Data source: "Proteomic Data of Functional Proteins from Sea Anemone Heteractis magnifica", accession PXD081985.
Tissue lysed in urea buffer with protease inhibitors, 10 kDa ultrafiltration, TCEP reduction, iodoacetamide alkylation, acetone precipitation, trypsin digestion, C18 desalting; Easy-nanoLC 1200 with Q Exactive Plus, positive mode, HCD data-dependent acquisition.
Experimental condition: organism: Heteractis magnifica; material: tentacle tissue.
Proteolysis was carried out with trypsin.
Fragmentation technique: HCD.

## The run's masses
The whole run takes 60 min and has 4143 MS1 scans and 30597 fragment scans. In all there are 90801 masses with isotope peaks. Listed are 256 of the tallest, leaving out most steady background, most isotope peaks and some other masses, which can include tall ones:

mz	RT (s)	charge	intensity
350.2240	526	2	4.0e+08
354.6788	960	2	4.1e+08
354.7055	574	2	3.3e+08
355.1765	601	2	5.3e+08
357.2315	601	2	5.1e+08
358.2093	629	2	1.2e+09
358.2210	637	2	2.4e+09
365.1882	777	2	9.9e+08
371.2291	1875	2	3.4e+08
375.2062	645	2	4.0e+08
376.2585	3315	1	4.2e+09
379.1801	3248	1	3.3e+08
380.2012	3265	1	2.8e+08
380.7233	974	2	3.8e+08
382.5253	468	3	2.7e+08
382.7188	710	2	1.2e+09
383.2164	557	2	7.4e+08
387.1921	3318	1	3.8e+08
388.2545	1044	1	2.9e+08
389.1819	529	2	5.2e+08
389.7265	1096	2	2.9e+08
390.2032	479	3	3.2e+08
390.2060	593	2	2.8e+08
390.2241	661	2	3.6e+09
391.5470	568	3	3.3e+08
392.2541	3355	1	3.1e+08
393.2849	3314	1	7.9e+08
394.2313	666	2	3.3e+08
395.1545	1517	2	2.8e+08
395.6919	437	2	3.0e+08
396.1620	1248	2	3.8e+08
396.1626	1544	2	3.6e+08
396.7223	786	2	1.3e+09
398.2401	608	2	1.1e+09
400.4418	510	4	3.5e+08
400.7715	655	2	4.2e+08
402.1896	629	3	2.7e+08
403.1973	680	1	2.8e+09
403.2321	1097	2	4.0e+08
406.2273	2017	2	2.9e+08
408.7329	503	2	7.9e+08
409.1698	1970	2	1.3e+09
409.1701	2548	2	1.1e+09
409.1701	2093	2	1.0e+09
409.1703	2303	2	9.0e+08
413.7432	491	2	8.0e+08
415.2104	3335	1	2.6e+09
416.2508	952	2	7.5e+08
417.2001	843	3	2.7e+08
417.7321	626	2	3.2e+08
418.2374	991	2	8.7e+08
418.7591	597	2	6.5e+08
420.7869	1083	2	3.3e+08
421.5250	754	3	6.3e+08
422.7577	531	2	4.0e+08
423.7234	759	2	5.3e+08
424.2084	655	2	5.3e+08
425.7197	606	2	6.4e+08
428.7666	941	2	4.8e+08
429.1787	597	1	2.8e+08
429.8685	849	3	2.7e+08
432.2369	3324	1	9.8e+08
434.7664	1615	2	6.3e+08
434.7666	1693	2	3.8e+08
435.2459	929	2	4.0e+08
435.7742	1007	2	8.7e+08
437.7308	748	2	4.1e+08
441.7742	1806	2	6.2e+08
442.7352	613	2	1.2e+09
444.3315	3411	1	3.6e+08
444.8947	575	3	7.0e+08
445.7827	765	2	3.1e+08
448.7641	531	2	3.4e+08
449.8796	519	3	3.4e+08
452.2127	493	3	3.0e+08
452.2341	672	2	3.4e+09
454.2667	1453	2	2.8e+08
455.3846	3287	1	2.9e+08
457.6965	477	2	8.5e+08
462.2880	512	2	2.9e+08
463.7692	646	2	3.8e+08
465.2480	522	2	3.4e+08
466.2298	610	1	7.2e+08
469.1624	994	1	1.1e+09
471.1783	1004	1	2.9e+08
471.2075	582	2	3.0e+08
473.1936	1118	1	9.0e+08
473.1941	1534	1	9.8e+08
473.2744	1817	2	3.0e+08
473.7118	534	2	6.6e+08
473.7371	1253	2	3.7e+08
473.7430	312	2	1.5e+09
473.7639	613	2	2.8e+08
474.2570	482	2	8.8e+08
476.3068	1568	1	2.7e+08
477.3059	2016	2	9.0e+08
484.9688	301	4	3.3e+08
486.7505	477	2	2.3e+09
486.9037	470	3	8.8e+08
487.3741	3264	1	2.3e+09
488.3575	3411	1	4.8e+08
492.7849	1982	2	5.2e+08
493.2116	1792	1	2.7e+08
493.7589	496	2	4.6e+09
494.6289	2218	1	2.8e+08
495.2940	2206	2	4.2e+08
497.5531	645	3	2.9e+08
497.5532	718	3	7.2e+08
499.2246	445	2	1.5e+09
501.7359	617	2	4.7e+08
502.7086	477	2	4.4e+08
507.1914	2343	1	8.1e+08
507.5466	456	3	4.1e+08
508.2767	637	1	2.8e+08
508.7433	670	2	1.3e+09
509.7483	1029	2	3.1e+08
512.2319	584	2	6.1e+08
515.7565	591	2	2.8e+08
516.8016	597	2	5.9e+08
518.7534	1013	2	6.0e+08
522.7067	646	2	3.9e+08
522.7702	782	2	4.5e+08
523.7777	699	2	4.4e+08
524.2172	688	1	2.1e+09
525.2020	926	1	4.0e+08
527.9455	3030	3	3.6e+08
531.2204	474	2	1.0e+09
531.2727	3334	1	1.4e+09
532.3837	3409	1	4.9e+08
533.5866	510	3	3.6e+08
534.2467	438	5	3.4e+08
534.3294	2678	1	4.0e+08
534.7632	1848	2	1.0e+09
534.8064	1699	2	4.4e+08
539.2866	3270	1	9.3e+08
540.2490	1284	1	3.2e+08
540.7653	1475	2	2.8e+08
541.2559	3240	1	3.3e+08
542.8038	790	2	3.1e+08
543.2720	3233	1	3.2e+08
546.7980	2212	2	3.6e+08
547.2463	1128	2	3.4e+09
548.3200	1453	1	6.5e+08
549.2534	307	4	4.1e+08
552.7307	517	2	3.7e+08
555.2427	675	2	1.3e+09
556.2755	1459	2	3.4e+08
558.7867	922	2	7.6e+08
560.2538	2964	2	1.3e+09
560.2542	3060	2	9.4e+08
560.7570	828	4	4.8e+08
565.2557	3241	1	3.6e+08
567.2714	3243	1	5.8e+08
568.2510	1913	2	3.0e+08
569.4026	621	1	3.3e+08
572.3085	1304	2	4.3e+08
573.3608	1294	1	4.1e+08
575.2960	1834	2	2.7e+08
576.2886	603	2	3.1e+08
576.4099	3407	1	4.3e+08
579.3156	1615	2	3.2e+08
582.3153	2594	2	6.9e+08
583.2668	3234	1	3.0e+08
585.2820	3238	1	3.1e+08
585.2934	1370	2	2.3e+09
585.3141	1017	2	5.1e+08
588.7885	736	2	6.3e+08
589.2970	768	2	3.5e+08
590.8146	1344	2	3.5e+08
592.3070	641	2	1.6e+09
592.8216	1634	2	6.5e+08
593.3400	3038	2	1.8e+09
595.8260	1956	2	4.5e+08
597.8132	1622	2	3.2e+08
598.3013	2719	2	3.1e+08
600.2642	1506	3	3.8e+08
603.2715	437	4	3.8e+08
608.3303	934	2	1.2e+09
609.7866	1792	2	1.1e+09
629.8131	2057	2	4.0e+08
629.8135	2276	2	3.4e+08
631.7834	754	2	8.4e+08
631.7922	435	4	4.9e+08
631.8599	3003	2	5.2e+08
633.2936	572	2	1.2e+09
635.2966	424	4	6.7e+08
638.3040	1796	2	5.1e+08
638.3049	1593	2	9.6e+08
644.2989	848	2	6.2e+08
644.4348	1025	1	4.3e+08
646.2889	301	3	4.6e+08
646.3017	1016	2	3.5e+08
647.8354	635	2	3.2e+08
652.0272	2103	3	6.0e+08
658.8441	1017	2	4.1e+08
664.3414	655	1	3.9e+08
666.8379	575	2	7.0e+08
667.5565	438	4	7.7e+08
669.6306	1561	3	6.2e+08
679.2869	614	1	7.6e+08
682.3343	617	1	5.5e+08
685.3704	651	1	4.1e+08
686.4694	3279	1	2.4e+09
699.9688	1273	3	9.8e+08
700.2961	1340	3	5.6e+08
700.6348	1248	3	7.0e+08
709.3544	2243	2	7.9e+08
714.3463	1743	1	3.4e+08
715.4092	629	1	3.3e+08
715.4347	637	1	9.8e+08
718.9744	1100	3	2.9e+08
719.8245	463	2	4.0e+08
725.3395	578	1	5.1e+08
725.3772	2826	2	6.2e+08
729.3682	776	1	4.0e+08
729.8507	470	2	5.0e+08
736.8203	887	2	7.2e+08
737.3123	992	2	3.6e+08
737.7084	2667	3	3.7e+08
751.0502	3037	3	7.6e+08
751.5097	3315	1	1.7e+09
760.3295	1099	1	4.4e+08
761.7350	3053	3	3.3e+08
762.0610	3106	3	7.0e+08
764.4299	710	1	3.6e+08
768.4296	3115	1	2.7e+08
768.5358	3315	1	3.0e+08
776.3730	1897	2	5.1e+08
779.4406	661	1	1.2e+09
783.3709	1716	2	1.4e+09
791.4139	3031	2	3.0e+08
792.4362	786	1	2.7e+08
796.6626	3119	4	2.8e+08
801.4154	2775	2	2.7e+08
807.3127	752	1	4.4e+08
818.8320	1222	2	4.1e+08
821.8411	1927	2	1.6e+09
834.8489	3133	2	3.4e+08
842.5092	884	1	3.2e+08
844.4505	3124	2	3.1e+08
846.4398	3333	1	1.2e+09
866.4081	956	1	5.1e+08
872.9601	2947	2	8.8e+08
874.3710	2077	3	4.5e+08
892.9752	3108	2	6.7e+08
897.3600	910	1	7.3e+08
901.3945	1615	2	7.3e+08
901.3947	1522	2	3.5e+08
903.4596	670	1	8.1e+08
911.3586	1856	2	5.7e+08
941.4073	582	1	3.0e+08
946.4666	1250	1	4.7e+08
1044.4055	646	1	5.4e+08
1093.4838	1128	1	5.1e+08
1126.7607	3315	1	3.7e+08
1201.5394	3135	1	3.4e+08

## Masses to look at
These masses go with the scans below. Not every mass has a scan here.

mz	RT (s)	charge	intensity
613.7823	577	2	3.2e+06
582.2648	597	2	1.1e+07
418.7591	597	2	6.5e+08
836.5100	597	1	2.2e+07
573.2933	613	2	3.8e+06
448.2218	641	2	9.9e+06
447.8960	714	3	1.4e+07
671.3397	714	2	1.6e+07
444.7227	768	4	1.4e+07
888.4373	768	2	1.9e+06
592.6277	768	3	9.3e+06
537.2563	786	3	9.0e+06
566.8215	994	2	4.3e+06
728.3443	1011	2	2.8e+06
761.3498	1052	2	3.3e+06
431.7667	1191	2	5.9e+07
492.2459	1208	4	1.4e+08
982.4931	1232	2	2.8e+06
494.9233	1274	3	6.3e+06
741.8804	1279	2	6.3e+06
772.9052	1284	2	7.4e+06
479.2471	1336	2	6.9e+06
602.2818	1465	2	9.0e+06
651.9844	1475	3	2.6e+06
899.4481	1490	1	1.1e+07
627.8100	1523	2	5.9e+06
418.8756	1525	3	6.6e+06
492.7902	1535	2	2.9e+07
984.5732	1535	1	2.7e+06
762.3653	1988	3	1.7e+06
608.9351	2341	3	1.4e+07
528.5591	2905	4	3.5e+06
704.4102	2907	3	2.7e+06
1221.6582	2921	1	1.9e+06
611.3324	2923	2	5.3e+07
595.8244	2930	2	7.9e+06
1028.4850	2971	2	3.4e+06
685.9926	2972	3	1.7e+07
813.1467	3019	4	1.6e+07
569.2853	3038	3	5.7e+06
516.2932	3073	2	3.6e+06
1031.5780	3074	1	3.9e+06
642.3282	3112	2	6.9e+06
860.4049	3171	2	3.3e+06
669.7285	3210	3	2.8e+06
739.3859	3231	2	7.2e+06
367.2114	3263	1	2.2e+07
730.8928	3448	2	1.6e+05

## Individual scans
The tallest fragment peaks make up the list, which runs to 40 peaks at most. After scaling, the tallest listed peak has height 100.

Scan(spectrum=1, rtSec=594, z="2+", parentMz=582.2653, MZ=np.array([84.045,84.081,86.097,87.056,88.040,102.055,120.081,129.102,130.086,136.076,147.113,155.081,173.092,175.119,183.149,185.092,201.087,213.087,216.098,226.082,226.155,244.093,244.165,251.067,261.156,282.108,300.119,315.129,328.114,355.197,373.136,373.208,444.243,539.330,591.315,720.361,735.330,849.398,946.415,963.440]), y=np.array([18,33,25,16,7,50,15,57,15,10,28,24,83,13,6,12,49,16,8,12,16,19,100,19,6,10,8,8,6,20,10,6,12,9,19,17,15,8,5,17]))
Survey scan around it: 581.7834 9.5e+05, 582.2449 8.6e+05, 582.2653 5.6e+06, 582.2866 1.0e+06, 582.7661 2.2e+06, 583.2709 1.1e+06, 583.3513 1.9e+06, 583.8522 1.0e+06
Shortlist:
1) AENEEFAEPK - very strong
Peak annotations:
y1	147.113
y2	244.165
y3	373.208
y4	444.243
y5	591.315
y6	720.361
y7	849.398
y8	963.440
b2	201.087
b3	315.129
y1-H2O	129.102
y1-NH3	130.086
y2-H2O	226.155
y3-H2O	355.197
y8-NH3	946.415
a2	173.092
int. EN-CO	216.098
int. EN-H2O	226.082
int. EN	244.093
int. ENE	373.136
E-H2O immonium	84.045
K-NH3 immonium	84.081
N immonium	87.056
E immonium	102.055
F immonium	120.081

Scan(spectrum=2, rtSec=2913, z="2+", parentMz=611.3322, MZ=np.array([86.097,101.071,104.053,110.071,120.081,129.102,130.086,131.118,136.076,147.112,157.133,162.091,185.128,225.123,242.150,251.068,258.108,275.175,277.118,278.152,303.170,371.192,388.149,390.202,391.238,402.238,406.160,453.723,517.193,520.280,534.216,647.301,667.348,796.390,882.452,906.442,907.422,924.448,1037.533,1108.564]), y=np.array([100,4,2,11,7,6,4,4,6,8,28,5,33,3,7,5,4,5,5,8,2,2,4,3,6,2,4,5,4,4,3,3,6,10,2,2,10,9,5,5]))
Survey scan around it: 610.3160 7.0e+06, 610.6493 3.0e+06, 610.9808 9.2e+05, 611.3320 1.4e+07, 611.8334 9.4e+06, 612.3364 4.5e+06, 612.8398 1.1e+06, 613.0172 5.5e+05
Shortlist:
1) LAIQEFEIMK - very strong
Peak annotations:
y1	147.112
y2	278.152
y3	391.238
y4	520.280
y5	667.348
y6	796.390
y7	924.448
y8	1037.533
y9	1108.564
b2	185.128
y1-H2O	129.102
y1-NH3	130.086
y7-H2O	906.442
y7-NH3	907.422
y7-H2O(2+)	453.723
a2	157.133
int. IQ	242.150
int. QE	258.108
int. EF	277.118
int. IQE	371.192
int. EFE-H2O	388.149
int. FEI	390.202
int. EFE	406.160
int. QEFE	534.216
L/I immonium	86.097
Q immonium	101.071
M immonium	104.053
F immonium	120.081

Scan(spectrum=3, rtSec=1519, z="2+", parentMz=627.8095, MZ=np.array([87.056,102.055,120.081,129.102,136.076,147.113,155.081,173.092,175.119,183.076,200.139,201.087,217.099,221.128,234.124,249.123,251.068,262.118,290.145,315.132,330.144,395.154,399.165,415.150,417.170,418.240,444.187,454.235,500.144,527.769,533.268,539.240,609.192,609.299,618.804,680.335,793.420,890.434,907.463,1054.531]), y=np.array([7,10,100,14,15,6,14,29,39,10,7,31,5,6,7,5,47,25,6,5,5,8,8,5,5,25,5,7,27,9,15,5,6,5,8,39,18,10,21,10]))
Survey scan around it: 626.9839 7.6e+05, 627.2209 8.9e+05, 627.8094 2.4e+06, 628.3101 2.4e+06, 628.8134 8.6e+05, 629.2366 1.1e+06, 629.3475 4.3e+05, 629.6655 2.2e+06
Shortlist:
1) EAFNLFDKDR - very strong
Peak annotations:
y1	175.119
y2	290.145
y3	418.240
y4	533.268
y5	680.335
y6	793.420
y7	907.463
y7(2+)	454.235
y8	1054.531
y8(2+)	527.769
b2	201.087
y7-NH3	890.434
b2-H2O	183.076
b3-H2O	330.144
b4-H2O	444.187
a1	102.055
a2	173.092
prec-H2O(2+)	618.804
int. FN-CO	234.124
int. FN	262.118
N immonium	87.056
F immonium	120.081

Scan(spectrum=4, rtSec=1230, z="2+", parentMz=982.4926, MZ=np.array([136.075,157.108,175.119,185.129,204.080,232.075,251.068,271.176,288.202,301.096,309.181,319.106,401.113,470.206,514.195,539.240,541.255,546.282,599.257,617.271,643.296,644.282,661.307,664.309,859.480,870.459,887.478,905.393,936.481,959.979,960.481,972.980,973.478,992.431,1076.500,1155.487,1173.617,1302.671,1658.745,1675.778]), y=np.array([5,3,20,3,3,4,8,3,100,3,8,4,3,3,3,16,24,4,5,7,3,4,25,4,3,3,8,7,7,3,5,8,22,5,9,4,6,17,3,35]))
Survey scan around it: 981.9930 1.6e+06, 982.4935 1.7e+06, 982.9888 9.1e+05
Shortlist:
1) RTC[Carbamidomethyl]KDLIPVSEC[Carbamidomethyl]TDIR via the M+1 peak - strong
Peak annotations:
y1	175.119
y2	288.202
y5	664.309
y9	1076.500
y11	1302.671
b4	546.282
b5	661.307
b7	887.478
b14	1675.778
y1-H2O	157.108
y2-NH3	271.176
b5-H2O	643.296
b5-NH3	644.282
b14-NH3	1658.745
a7	859.480
prec-H2O(2+)	972.980
prec-NH3(2+)	973.478

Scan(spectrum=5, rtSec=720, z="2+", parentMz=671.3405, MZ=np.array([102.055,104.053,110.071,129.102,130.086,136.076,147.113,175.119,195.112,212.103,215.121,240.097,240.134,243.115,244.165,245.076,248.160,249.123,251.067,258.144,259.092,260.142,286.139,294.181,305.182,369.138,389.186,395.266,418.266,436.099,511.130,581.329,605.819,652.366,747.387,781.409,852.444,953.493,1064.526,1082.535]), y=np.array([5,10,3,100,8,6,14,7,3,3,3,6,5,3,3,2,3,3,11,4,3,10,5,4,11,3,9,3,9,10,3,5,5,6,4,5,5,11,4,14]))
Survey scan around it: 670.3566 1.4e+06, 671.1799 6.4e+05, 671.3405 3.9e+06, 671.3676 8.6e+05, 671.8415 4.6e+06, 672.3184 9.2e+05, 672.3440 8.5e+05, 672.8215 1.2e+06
Shortlist:
1) MKETAEAYLGTK - very strong
Peak annotations:
y1	147.113
y2	248.160
y3	305.182
y4	418.266
y5	581.329
y6	652.366
y7	781.409
y8	852.444
y9	953.493
y10	1082.535
y11(2+)	605.819
b2	260.142
b3	389.186
y1-H2O	129.102
y1-NH3	130.086
y10-H2O	1064.526
b2-NH3	243.115
int. KE-H2O	240.134
int. KE	258.144
E immonium	102.055
M immonium	104.053
Y immonium	136.076

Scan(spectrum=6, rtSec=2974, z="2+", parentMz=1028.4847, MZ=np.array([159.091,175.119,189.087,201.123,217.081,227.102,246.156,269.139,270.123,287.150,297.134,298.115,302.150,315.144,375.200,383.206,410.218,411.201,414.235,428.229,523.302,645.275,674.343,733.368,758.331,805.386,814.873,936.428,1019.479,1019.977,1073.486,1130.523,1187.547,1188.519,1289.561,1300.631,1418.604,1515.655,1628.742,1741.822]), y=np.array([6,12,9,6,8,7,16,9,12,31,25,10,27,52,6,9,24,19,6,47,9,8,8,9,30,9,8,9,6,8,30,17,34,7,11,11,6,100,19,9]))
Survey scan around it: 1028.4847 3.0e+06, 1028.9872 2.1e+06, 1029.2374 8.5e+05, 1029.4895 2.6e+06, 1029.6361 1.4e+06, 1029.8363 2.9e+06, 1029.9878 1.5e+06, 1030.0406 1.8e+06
Shortlist:
1) QWILPETDHMMAVEEAR - very strong
Peak annotations:
y1	175.119
y2	246.156
y3	375.200
y6	674.343
y7	805.386
y8	936.428
y9	1073.486
y10	1188.519
y11	1289.561
y12	1418.604
y13	1515.655
y13(2+)	758.331
y14	1628.742
y14(2+)	814.873
y15	1741.822
b2	315.144
b3	428.229
b2-H2O	297.134
b2-NH3	298.115
b3-H2O	410.218
b3-NH3	411.201
b4-H2O	523.302
a2	287.150
prec-H2O(2+)	1019.479
prec-NH3(2+)	1019.977
int. TD-CO	189.087
int. TD	217.081
int. PE	227.102
W immonium	159.091

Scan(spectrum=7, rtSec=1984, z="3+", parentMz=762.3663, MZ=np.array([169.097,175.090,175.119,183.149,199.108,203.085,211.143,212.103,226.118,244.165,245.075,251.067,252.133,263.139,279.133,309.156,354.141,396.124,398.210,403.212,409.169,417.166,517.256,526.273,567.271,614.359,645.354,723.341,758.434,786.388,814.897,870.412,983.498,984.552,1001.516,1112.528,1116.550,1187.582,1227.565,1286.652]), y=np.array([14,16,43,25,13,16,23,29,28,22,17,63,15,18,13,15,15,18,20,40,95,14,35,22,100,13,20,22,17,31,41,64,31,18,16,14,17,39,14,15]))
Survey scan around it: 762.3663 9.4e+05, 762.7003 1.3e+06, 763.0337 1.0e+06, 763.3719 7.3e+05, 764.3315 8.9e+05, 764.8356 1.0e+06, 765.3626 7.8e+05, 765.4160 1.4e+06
Shortlist:
1) MAGPATQGPGMVADNELKNPMR - very strong
Peak annotations:
y1	175.119
y3	403.212
y4	517.256
y5	645.354
y6	758.434
y8	1001.516
y9	1116.550
y10	1187.582
y11	1286.652
y14(2+)	786.388
y15(2+)	814.897
b2	203.085
y16-NH3(2+)	870.412
a2	175.090
int. PA	169.097
int. NP	212.103
int. AGP	226.118

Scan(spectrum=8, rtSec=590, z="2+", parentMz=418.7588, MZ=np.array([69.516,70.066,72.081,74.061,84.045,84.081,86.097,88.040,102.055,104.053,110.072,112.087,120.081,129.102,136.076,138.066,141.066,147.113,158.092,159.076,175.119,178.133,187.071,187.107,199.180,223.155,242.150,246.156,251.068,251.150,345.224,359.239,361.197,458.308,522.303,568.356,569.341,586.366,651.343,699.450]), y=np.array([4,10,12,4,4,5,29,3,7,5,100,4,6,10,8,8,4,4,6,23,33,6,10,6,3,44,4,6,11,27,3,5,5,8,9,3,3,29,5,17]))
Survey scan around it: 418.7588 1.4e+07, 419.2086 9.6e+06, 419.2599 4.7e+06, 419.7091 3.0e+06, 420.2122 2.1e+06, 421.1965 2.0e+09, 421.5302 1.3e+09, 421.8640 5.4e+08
Shortlist:
1) HLQLAVR - very strong
Peak annotations:
y1	175.119
y3	345.224
y4	458.308
y5	586.366
y6	699.450
b2	251.150
y1-NH3	158.092
y5-NH3	569.341
b3-H2O	361.197
a2	223.155
int. LQ	242.150
V immonium	72.081
Q-NH3 immonium	84.045
L/I immonium	86.097
H immonium	110.072
R-NH3 immonium	112.087

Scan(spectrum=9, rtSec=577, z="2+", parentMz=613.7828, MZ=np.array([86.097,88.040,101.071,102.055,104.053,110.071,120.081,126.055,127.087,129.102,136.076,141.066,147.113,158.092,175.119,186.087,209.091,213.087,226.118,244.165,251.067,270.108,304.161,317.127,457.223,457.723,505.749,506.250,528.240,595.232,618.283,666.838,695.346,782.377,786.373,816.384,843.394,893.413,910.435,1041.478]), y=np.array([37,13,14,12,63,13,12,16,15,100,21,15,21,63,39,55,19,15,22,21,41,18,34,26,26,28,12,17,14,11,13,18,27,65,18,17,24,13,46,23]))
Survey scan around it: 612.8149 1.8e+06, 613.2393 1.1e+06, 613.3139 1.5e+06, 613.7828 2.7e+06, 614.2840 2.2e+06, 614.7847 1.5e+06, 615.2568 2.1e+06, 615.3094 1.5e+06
Shortlist:
1) NAMQSGTQSFR - very strong
Peak annotations:
y1	175.119
y6	695.346
y7	782.377
y8	910.435
y9	1041.478
b2	186.087
b3	317.127
y8-NH3	893.413
a2	158.092
Q immonium	101.071
M immonium	104.053
F immonium	120.081

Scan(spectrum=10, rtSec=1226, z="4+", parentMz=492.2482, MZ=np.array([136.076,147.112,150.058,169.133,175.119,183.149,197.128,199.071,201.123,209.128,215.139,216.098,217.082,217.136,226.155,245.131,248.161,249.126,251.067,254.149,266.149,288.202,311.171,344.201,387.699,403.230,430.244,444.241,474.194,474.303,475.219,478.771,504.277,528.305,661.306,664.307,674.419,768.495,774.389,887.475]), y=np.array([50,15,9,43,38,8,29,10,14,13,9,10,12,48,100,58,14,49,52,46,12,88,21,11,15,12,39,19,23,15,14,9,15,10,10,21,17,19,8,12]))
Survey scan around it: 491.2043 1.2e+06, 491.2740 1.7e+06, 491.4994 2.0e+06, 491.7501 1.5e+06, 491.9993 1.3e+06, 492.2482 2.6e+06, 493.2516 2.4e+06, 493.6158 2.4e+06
Shortlist:
1) RTC[Carbamidomethyl]KDLIPVSEC[Carbamidomethyl]TDIR via the M+3 peak - strong
Peak annotations:
y1	175.119
y2	288.202
y3	403.230
y4	504.277
y5	664.307
b5	661.306
b6	774.389
b6(2+)	387.699
b7	887.475
b7(2+)	444.241

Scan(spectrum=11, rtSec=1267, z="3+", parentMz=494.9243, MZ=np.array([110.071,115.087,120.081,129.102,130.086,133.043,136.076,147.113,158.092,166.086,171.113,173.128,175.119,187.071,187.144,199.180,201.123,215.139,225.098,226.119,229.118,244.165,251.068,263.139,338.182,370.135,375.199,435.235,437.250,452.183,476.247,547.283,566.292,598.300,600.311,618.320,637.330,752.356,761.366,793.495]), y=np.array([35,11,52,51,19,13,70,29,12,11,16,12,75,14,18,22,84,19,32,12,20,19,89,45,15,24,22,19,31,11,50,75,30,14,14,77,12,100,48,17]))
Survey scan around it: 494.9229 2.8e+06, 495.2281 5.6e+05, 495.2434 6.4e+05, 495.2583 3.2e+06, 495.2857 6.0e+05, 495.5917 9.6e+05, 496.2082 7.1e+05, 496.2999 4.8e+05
Shortlist:
1) HSLVEADIAATAER - very strong
Peak annotations:
y1	175.119
y3	375.199
y4	476.247
y5	547.283
y6	618.320
b2	225.098
b3	338.182
b4	437.250
b5	566.292
b6	637.330
b7	752.356
y1-NH3	158.092
y6-H2O	600.311
int. SL-CO	173.128
int. AD	187.071
int. SL	201.123
int. VE	229.118
H immonium	110.071

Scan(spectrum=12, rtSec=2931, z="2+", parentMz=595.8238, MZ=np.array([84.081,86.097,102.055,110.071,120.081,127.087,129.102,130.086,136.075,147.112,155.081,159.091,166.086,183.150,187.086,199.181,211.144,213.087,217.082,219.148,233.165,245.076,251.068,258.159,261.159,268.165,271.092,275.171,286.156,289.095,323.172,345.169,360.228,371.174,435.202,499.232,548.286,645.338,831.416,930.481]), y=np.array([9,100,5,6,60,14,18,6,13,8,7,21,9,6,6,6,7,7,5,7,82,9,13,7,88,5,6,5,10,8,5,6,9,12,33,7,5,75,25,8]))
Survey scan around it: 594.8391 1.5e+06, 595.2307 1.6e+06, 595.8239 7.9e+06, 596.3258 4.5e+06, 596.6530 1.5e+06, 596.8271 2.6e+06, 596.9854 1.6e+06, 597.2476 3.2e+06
Shortlist:
1) IFVWPIC[Carbamidomethyl]QK - very strong
Peak annotations:
y1	147.112
y2	275.171
y3	435.202
y4	548.286
y5	645.338
y5(2+)	323.172
y6	831.416
y7	930.481
b2	261.159
b3	360.228
y1-H2O	129.102
y1-NH3	130.086
a2	233.165
int. PI-CO	183.150
int. PI	211.144
int. VW-CO	258.159
int. VW	286.156
int. C[Carbamidomethyl]Q	289.095
int. PIC[Carbamidomethyl]	371.174
int. PIC[Carbamidomethyl]Q	499.232
K-NH3 immonium	84.081
L/I immonium	86.097
F immonium	120.081
W immonium	159.091

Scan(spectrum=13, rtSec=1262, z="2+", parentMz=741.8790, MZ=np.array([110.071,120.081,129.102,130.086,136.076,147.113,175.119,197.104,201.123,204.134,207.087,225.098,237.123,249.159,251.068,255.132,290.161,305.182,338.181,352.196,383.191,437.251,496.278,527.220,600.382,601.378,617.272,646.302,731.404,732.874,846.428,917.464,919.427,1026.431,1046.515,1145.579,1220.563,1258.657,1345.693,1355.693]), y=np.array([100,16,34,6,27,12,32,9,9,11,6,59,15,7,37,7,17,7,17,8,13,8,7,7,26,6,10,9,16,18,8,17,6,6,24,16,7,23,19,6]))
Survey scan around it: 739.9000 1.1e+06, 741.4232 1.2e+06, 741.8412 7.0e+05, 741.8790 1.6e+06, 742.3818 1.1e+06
Same neutral mass as scan 11, in a different charge state and at about the same time. The peaks in common include that scan's b2, b3, b4 and y1.
Shortlist:
1) HSLVEADIAATAER - very strong
Peak annotations:
y1	175.119
y7	731.404
y8	846.428
y9	917.464
y10	1046.515
y11	1145.579
y12	1258.657
y13	1345.693
b2	225.098
b3	338.181
b4	437.251
b2-H2O	207.087
a2	197.104
prec-H2O(2+)	732.874
int. SL	201.123
H immonium	110.071

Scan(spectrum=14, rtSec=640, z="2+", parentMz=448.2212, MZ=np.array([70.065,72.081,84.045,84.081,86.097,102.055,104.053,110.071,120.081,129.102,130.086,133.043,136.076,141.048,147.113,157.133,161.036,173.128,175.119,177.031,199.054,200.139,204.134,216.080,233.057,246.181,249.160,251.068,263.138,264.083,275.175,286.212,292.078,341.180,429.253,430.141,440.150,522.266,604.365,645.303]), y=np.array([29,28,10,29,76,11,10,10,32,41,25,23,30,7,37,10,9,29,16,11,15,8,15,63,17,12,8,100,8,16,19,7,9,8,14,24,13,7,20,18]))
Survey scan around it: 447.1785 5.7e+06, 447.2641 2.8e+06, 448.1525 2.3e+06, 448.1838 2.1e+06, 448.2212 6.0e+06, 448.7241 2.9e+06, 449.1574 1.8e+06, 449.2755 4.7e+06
Shortlist:
1) C[Carbamidomethyl]MASSLVK - strong
Peak annotations:
y1	147.113
y2	246.181
y6	604.365
b2	292.078
y1-H2O	129.102
y1-NH3	130.086
a1	133.043
a2	264.083
V immonium	72.081
K-NH3 immonium	84.081
L/I immonium	86.097
M immonium	104.053

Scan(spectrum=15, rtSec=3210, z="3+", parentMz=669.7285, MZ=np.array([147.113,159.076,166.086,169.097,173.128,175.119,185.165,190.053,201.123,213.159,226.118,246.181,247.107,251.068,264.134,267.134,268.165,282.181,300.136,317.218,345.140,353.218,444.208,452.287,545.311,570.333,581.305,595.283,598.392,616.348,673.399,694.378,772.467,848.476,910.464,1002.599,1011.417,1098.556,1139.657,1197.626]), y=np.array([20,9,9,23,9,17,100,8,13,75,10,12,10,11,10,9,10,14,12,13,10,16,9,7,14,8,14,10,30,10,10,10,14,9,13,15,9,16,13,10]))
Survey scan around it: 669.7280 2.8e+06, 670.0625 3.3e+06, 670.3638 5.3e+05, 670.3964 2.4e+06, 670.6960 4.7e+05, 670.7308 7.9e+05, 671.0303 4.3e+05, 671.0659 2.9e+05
Shortlist:
1) VLVTGADVLHSFAVPALAVK - strong
Peak annotations:
y1	147.113
y2	246.181
y3	317.218
y6	598.392
y10	1002.599
y11	1139.657
y11(2+)	570.333
y17(2+)	848.476
b2	213.159
b5-H2O	452.287
a2	185.165
int. TG	159.076
int. PA	169.097
int. VT-CO	173.128
int. VT	201.123
int. AVP	268.165
int. PAL	282.181
int. TGAD	345.140
int. PALA	353.218

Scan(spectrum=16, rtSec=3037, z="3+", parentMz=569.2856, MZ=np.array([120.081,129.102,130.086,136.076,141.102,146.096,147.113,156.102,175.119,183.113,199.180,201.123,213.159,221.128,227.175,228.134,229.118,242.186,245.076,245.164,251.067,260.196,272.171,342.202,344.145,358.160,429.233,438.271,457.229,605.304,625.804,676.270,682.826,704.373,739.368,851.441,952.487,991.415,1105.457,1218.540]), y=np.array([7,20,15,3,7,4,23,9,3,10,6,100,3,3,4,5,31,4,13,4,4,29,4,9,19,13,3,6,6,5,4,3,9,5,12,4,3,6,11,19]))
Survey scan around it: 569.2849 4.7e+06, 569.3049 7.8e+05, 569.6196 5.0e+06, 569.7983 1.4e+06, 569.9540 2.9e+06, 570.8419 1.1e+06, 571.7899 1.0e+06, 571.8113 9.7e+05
Shortlist:
1) DILNSIDREMSGDLK - strong
Peak annotations:
y1	147.113
y2	260.196
y11(2+)	625.804
y12(2+)	682.826
y13(2+)	739.368
b2	229.118
b3	342.202
y1-H2O	129.102
y1-NH3	130.086
y2-H2O	242.186
a2	201.123
int. IL-CO	199.180
int. IL	227.175
int. LN	228.134

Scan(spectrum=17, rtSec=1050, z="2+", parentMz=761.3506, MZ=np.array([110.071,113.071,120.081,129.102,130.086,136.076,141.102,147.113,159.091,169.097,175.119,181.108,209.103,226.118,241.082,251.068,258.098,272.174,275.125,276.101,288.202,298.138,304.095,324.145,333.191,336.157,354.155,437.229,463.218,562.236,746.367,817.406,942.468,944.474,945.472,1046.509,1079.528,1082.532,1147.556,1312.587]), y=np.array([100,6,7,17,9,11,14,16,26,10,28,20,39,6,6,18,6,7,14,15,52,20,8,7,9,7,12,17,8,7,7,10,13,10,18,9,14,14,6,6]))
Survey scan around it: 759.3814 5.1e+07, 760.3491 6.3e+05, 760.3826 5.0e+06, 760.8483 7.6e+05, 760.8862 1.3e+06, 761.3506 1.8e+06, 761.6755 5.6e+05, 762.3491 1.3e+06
Shortlist:
1) MDQTTQAALEEER - strong
Peak annotations:
y1	175.119
y6	746.367
y7	817.406
y9	1046.509
y10	1147.556

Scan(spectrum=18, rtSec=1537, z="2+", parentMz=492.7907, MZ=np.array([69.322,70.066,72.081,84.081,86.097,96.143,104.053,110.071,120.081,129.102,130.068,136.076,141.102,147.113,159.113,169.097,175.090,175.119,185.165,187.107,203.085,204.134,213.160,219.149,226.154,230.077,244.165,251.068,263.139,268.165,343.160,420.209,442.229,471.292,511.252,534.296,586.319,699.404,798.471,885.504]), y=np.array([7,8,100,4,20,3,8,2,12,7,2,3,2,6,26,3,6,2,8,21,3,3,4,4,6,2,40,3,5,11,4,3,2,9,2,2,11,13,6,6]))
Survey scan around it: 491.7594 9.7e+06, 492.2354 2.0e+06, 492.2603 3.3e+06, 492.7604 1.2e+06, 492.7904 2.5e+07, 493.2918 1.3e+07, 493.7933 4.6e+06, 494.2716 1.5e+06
Shortlist:
1) VSVLDGGLPK - very strong
Peak annotations:
y1	147.113
y2	244.165
y5	471.292
y6	586.319
y7	699.404
y8	798.471
y9	885.504
b2	187.107
y1-H2O	129.102
y2-H2O	226.154
b2-H2O	169.097
b3-H2O	268.165
a2	159.113
int. VL-CO	185.165
int. VL	213.160
int. DGG	230.077
int. LDGG	343.160
P immonium	70.066
V immonium	72.081
K-NH3 immonium	84.081
L/I immonium	86.097

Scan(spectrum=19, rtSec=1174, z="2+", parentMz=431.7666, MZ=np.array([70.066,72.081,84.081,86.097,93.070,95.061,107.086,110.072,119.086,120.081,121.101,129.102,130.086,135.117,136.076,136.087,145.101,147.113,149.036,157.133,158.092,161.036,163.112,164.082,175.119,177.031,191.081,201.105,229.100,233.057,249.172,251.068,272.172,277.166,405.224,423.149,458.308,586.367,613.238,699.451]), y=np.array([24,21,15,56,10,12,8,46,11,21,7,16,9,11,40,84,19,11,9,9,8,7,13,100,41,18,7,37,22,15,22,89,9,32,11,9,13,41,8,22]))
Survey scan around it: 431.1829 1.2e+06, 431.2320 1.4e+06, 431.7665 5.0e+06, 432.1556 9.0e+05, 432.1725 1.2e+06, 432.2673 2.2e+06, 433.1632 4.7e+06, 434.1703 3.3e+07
Relative to scan 8, this peptide measures about 26.02 Da heavier. Recurring here: that scan's y1, y4, y5 and y6. Shifted by that mass: that scan's b2 to 277.166.
Shortlist:
1) [Delta:H(2)C(2)]-HLQLAVR - moderate
Peak annotations:
y1	175.119
y4	458.308
y5	586.367
y6	699.451
b1	164.082
b2	277.166
b3	405.224
y1-NH3	158.092
a1	136.087
a2	249.172
V immonium	72.081
L/I immonium	86.097
H immonium	110.072

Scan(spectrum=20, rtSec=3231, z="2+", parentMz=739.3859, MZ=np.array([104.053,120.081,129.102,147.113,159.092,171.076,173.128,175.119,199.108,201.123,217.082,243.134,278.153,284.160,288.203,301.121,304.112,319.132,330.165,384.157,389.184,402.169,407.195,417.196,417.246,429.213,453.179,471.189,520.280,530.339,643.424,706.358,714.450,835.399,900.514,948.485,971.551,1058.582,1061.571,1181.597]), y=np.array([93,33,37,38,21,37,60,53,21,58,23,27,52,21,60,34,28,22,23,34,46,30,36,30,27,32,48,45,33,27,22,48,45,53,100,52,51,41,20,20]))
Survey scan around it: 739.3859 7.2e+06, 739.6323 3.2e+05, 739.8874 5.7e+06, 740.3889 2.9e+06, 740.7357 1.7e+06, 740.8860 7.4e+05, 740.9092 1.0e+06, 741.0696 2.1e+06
Shortlist:
1) GIM[Oxidation]TSAGEAILEIR via the M+1 peak - strong
Peak annotations:
y1	175.119
y2	288.203
y3	417.246
y6	714.450
y8	900.514
y9	971.551
y10	1058.582
M immonium	104.053

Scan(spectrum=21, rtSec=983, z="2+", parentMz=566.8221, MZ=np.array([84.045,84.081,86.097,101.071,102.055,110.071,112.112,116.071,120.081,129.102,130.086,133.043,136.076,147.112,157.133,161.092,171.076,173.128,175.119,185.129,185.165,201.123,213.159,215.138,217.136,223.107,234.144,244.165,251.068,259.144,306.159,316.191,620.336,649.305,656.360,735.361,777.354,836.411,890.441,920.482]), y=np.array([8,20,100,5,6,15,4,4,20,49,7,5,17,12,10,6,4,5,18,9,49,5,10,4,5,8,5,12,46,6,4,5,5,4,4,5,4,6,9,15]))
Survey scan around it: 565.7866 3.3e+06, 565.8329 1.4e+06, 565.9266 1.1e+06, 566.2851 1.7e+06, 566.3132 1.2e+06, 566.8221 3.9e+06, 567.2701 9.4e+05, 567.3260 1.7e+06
Shortlist:
1) VIGTLQNYPK - strong
Peak annotations:
y1	147.112
y2	244.165
y8	920.482
b2	213.159
y1-H2O	129.102
y1-NH3	130.086
a2	185.165
int. TL	215.138
Q-NH3 immonium	84.045
K-NH3 immonium	84.081
L/I immonium	86.097
Q immonium	101.071
Y immonium	136.076

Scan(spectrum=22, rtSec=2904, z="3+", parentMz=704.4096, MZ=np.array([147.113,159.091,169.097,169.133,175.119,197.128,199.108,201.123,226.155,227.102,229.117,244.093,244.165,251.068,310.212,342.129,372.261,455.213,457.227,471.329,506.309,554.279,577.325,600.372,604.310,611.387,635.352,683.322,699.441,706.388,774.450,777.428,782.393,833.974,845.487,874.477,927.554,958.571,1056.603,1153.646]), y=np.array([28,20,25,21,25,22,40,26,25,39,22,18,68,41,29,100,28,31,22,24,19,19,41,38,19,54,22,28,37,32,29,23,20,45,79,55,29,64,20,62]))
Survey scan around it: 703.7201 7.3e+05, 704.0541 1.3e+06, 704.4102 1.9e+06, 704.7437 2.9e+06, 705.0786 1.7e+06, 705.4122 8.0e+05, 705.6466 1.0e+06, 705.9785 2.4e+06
Shortlist:
1) KIGAQIYALPEDLVEVKPK - very strong
Peak annotations:
y1	147.113
y2	244.165
y3	372.261
y4	471.329
y5	600.372
y6	699.441
y8	927.554
y9	1056.603
y10	1153.646
y10(2+)	577.325
b6	611.387
b7	774.450
b8	845.487
b9	958.571
y2-H2O	226.155
int. PE-CO	199.108
int. DL-CO	201.123
int. PE	227.102
int. DL	229.117
int. PED	342.129
int. LPED	455.213
int. EDLV	457.227
int. PEDLV	554.279
int. PEDLVE	683.322

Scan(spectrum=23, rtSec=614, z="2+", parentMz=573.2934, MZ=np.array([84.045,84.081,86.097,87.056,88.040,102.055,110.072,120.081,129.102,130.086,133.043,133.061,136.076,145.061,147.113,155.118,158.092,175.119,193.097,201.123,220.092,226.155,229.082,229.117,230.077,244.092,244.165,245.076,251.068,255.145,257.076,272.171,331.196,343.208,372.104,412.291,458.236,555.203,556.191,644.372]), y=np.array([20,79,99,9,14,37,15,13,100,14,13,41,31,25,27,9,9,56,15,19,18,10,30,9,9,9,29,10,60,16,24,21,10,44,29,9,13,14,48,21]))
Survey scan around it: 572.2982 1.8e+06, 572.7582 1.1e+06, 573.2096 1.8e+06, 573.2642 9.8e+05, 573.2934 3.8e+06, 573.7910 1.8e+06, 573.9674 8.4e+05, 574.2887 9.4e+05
Shortlist:
1) KIAVGVDNESGG - moderate
Peak annotations:
y2	133.061
y3	220.092
b4	412.291
E-H2O immonium	84.045
K-NH3 immonium	84.081
L/I immonium	86.097
N immonium	87.056
D immonium	88.040
E immonium	102.055

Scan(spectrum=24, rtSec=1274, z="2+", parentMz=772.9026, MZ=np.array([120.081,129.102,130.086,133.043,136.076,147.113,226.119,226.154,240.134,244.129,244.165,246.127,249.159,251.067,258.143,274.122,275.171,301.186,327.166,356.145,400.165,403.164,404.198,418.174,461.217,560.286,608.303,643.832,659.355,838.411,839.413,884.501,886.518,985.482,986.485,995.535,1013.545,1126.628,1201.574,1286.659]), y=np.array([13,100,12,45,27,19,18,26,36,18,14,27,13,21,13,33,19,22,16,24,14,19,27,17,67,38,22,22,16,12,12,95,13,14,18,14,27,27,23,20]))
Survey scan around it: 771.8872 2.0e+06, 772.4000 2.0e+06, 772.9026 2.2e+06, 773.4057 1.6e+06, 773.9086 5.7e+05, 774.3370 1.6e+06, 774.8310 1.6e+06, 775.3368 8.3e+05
Shortlist:
1) GSIC[Carbamidomethyl]LEPKVVGPC[Carbamidomethyl]K via the M+1 peak - very strong
Peak annotations:
y1	147.113
y3	404.198
y4	461.217
y5	560.286
y6	659.355
y8	884.501
y9	1013.545
y10	1126.628
y11	1286.659
y11(2+)	643.832
b3	258.143
b4	418.174
y1-H2O	129.102
y1-NH3	130.086
y9-H2O	995.535
b3-H2O	240.134
b4-H2O	400.165
int. PK	226.154
int. IC[Carbamidomethyl]-CO	246.127
int. IC[Carbamidomethyl]	274.122
int. C[Carbamidomethyl]LE	403.164
C(cam) immonium	133.043

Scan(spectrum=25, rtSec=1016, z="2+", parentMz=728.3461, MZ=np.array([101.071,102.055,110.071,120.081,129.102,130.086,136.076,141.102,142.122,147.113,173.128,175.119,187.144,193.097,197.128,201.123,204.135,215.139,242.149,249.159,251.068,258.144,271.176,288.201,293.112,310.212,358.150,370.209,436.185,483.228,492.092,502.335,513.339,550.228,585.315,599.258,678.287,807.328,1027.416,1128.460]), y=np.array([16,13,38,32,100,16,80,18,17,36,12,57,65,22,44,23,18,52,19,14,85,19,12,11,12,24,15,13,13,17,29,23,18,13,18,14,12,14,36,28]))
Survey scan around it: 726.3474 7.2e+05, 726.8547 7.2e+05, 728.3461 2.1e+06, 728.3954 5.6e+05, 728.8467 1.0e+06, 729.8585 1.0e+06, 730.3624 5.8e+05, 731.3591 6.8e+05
Shortlist:
1) ITLTGYEQNC[Carbamidomethyl]EK - very strong
Peak annotations:
y1	147.113
y3	436.185
y4	550.228
y5	678.287
y6	807.328
y8	1027.416
y9	1128.460
b2	215.139
y1-H2O	129.102
y1-NH3	130.086
y2-H2O	258.144
b2-H2O	197.128
b3-H2O	310.212
a2	187.144
int. YE	293.112
Q immonium	101.071
E immonium	102.055
Y immonium	136.076

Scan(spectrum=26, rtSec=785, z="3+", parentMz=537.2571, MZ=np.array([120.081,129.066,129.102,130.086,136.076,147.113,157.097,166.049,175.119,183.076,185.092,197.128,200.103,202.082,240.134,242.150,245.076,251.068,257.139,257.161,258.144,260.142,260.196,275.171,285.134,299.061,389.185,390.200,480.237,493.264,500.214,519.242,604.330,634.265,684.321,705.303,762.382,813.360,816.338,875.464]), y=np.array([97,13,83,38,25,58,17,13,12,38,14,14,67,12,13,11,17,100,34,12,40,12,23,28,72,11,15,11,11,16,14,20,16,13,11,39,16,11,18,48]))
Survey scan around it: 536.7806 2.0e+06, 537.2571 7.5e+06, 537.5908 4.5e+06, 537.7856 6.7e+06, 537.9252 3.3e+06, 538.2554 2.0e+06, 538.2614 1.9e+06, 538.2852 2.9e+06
Shortlist:
1) MKE[Methyl]VQFQADEDQK - weak
Peak annotations:
y1	147.113
y2	275.171
y3	390.200
y4	519.242
y5	634.265
y6	705.303
b2	260.142
y1-H2O	129.102
y1-NH3	130.086
y2-H2O	257.161
y2-NH3	258.144
y7-NH3	816.338
b8-NH3(2+)	480.237
F immonium	120.081

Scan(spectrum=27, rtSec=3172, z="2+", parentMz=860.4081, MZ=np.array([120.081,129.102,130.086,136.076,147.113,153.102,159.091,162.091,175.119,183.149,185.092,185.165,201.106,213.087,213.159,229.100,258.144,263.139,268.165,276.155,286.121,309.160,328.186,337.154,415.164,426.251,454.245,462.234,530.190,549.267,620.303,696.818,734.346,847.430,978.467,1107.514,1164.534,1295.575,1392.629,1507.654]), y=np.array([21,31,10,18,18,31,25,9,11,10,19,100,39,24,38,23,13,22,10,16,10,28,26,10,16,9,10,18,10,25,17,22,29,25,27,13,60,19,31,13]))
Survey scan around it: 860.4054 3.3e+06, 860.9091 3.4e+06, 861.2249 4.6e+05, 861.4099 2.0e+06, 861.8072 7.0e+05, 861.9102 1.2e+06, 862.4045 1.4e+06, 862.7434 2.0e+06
Shortlist:
1) LVDPMGEMLNASWEK - very strong
Peak annotations:
y1	147.113
y2	276.155
y3	462.234
y4	549.267
y5	620.303
y6	734.346
y7	847.430
y8	978.467
y9	1107.514
y10	1164.534
y11	1295.575
y12	1392.629
y12(2+)	696.818
y13	1507.654
b2	213.159
b3	328.186
y1-H2O	129.102
y1-NH3	130.086
y2-H2O	258.144
a2	185.165
int. DP-CO	185.092
int. PM-CO	201.106
int. DP	213.087
int. PM	229.100
int. PMG	286.121
int. PMGE	415.164
W immonium	159.091

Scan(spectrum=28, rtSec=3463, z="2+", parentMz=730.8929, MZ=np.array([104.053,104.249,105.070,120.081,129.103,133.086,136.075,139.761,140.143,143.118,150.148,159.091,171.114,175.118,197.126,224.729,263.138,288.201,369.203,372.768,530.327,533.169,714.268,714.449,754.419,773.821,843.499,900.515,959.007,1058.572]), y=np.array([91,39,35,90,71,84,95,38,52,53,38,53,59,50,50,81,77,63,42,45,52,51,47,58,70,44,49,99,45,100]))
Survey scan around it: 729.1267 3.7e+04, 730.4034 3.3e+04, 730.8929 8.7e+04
Shortlist:
1) GIMTSAGEAILEIR - very strong
Peak annotations:
y1	175.118
y2	288.201
y4	530.327
y6	714.449
y7	843.499
y8	900.515
y10	1058.572
b2	171.114
a2	143.118
M immonium	104.053

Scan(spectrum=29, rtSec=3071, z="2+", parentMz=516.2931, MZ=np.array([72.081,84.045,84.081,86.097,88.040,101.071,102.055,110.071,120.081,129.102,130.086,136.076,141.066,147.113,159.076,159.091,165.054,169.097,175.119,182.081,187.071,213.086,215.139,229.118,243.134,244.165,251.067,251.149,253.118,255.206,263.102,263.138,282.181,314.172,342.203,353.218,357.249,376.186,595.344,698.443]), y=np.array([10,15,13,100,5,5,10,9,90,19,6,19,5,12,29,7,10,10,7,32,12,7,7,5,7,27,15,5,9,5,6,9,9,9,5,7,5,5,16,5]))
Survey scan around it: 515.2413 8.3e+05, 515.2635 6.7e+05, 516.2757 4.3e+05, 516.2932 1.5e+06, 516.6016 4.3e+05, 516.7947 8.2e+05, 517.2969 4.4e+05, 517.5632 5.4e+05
Shortlist:
1) DAFDILLPK - very strong
Peak annotations:
y1	147.113
y2	244.165
y3	357.249
y6	698.443
b2	187.071
y1-H2O	129.102
y1-NH3	130.086
a1	88.040
a2	159.076
int. DI	229.118
int. FD	263.102
int. DIL	342.203
int. FDI	376.186
K-NH3 immonium	84.081
L/I immonium	86.097
F immonium	120.081

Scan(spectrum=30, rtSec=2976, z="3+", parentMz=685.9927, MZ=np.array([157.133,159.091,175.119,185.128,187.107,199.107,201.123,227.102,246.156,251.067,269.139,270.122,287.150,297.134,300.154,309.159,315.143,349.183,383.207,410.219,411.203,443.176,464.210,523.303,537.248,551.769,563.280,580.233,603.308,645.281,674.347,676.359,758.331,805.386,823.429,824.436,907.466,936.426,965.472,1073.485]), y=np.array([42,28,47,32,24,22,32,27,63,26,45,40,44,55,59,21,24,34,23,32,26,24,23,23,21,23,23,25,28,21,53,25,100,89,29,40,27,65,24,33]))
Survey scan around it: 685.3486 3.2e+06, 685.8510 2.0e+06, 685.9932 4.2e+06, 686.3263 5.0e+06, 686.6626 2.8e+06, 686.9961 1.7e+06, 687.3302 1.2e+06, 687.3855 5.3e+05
Same neutral mass as scan 6, at another charge and at about the same time. Recurring here: that scan's b2, y1, y2, y6, y7, y8, y9 and y13(2+).
Shortlist:
1) QWILPETDHMMAVEEAR - very strong
Peak annotations:
y1	175.119
y2	246.156
y5	603.308
y6	674.347
y7	805.386
y8	936.426
y9	1073.485
y9(2+)	537.248
y11(2+)	645.281
y13(2+)	758.331
b2	315.143
b2-H2O	297.134
b3-H2O	410.219
b3-NH3	411.203
b4-H2O	523.303
b8-H2O	965.472
b9-H2O(2+)	551.769
a2	287.150
int. PE-CO	199.107
int. PE	227.102
int. AVE	300.154
int. PETD	443.176
int. PETDH	580.233
W immonium	159.091

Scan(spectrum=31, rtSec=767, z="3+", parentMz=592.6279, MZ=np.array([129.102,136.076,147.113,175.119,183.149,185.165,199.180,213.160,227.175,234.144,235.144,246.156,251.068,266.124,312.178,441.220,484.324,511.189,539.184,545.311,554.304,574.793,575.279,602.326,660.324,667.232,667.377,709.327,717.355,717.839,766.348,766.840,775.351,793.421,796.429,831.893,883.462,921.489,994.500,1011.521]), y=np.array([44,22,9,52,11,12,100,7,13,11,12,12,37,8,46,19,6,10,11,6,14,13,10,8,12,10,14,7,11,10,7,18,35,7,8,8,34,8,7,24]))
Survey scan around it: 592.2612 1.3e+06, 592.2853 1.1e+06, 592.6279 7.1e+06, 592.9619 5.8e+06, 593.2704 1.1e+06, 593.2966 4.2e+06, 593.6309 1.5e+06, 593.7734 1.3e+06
Shortlist:
1) LIDDGNHQSELIEHR - very strong
Peak annotations:
y1	175.119
y2	312.178
y3	441.220
y4	554.304
y6	796.429
y7	883.462
y8	1011.521
y9(2+)	574.793
y11(2+)	660.324
y12(2+)	717.839
y13(2+)	775.351
y14(2+)	831.893
b2	227.175
y8-NH3	994.500
y12-NH3(2+)	709.327
y13-H2O(2+)	766.348
y13-NH3(2+)	766.840
a2	199.180
int. HQ	266.124

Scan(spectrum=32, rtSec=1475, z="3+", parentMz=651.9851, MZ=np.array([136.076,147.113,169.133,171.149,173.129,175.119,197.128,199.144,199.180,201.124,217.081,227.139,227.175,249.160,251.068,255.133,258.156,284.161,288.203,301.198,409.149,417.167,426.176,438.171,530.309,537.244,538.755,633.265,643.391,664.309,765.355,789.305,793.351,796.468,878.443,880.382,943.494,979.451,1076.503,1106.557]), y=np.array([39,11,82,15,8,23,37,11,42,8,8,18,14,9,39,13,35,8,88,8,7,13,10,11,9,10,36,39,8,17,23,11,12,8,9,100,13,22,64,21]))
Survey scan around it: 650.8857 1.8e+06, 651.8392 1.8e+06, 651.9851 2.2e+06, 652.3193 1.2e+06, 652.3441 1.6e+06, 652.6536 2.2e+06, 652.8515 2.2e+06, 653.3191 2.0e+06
Shortlist:
1) RTC[Trioxidation]KDLIPVSEC[Carbamidomethyl]TDIR - strong
Peak annotations:
y1	175.119
y2	288.203
y5	664.309
y6	793.351
y7	880.382
y8	979.451
y9	1076.503
y9(2+)	538.755
b2	258.156
b3	409.149
b4	537.244
b6	765.355
b7	878.443
int. PV-CO	169.133
int. PV	197.128
int. LI-CO	199.180
int. SE	217.081
int. LI	227.175
int. PVS	284.161

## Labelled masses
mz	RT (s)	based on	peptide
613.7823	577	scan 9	NAMQSGTQSFR
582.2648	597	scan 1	AENEEFAEPK
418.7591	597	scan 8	HLQLAVR
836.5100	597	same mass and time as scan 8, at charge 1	HLQLAVR
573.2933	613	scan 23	KIAVGVDNESGG (uncertain)
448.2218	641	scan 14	C[Carbamidomethyl]MASSLVK
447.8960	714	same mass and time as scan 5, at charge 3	MKETAEAYLGTK
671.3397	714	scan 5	MKETAEAYLGTK
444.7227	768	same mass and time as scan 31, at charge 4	LIDDGNHQSELIEHR
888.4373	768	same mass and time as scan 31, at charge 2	LIDDGNHQSELIEHR
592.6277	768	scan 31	LIDDGNHQSELIEHR
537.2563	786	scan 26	MKE[Methyl]VQFQADEDQK (only a guess)
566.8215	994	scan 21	VIGTLQNYPK
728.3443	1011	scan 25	ITLTGYEQNC[Carbamidomethyl]EK
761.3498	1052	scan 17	MDQTTQAALEEER
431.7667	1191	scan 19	[Delta:H(2)C(2)]-HLQLAVR (uncertain)
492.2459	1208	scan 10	RTC[Carbamidomethyl]KDLIPVSEC[Carbamidomethyl]TDIR via the M+3 peak
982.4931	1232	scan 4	RTC[Carbamidomethyl]KDLIPVSEC[Carbamidomethyl]TDIR via the M+1 peak
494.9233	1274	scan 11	HSLVEADIAATAER
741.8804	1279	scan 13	HSLVEADIAATAER
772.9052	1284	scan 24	GSIC[Carbamidomethyl]LEPKVVGPC[Carbamidomethyl]K via the M+1 peak
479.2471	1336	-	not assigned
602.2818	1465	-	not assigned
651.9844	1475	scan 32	RTC[Trioxidation]KDLIPVSEC[Carbamidomethyl]TDIR
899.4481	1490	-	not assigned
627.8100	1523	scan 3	EAFNLFDKDR
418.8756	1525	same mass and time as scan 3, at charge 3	EAFNLFDKDR
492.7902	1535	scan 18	VSVLDGGLPK
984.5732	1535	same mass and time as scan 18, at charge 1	VSVLDGGLPK
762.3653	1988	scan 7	MAGPATQGPGMVADNELKNPMR
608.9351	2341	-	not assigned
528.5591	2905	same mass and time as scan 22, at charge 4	KIGAQIYALPEDLVEVKPK
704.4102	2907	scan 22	KIGAQIYALPEDLVEVKPK
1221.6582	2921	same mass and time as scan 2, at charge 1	LAIQEFEIMK
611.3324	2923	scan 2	LAIQEFEIMK
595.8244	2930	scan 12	IFVWPIC[Carbamidomethyl]QK
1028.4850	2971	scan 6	QWILPETDHMMAVEEAR
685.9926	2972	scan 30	QWILPETDHMMAVEEAR
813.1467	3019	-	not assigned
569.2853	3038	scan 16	DILNSIDREMSGDLK
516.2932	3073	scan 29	DAFDILLPK
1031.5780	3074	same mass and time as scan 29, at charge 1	DAFDILLPK
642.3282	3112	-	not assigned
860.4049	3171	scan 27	LVDPMGEMLNASWEK
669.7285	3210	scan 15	VLVTGADVLHSFAVPALAVK
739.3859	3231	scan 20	GIM[Oxidation]TSAGEAILEIR via the M+1 peak
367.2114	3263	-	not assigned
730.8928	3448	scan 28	GIMTSAGEAILEIR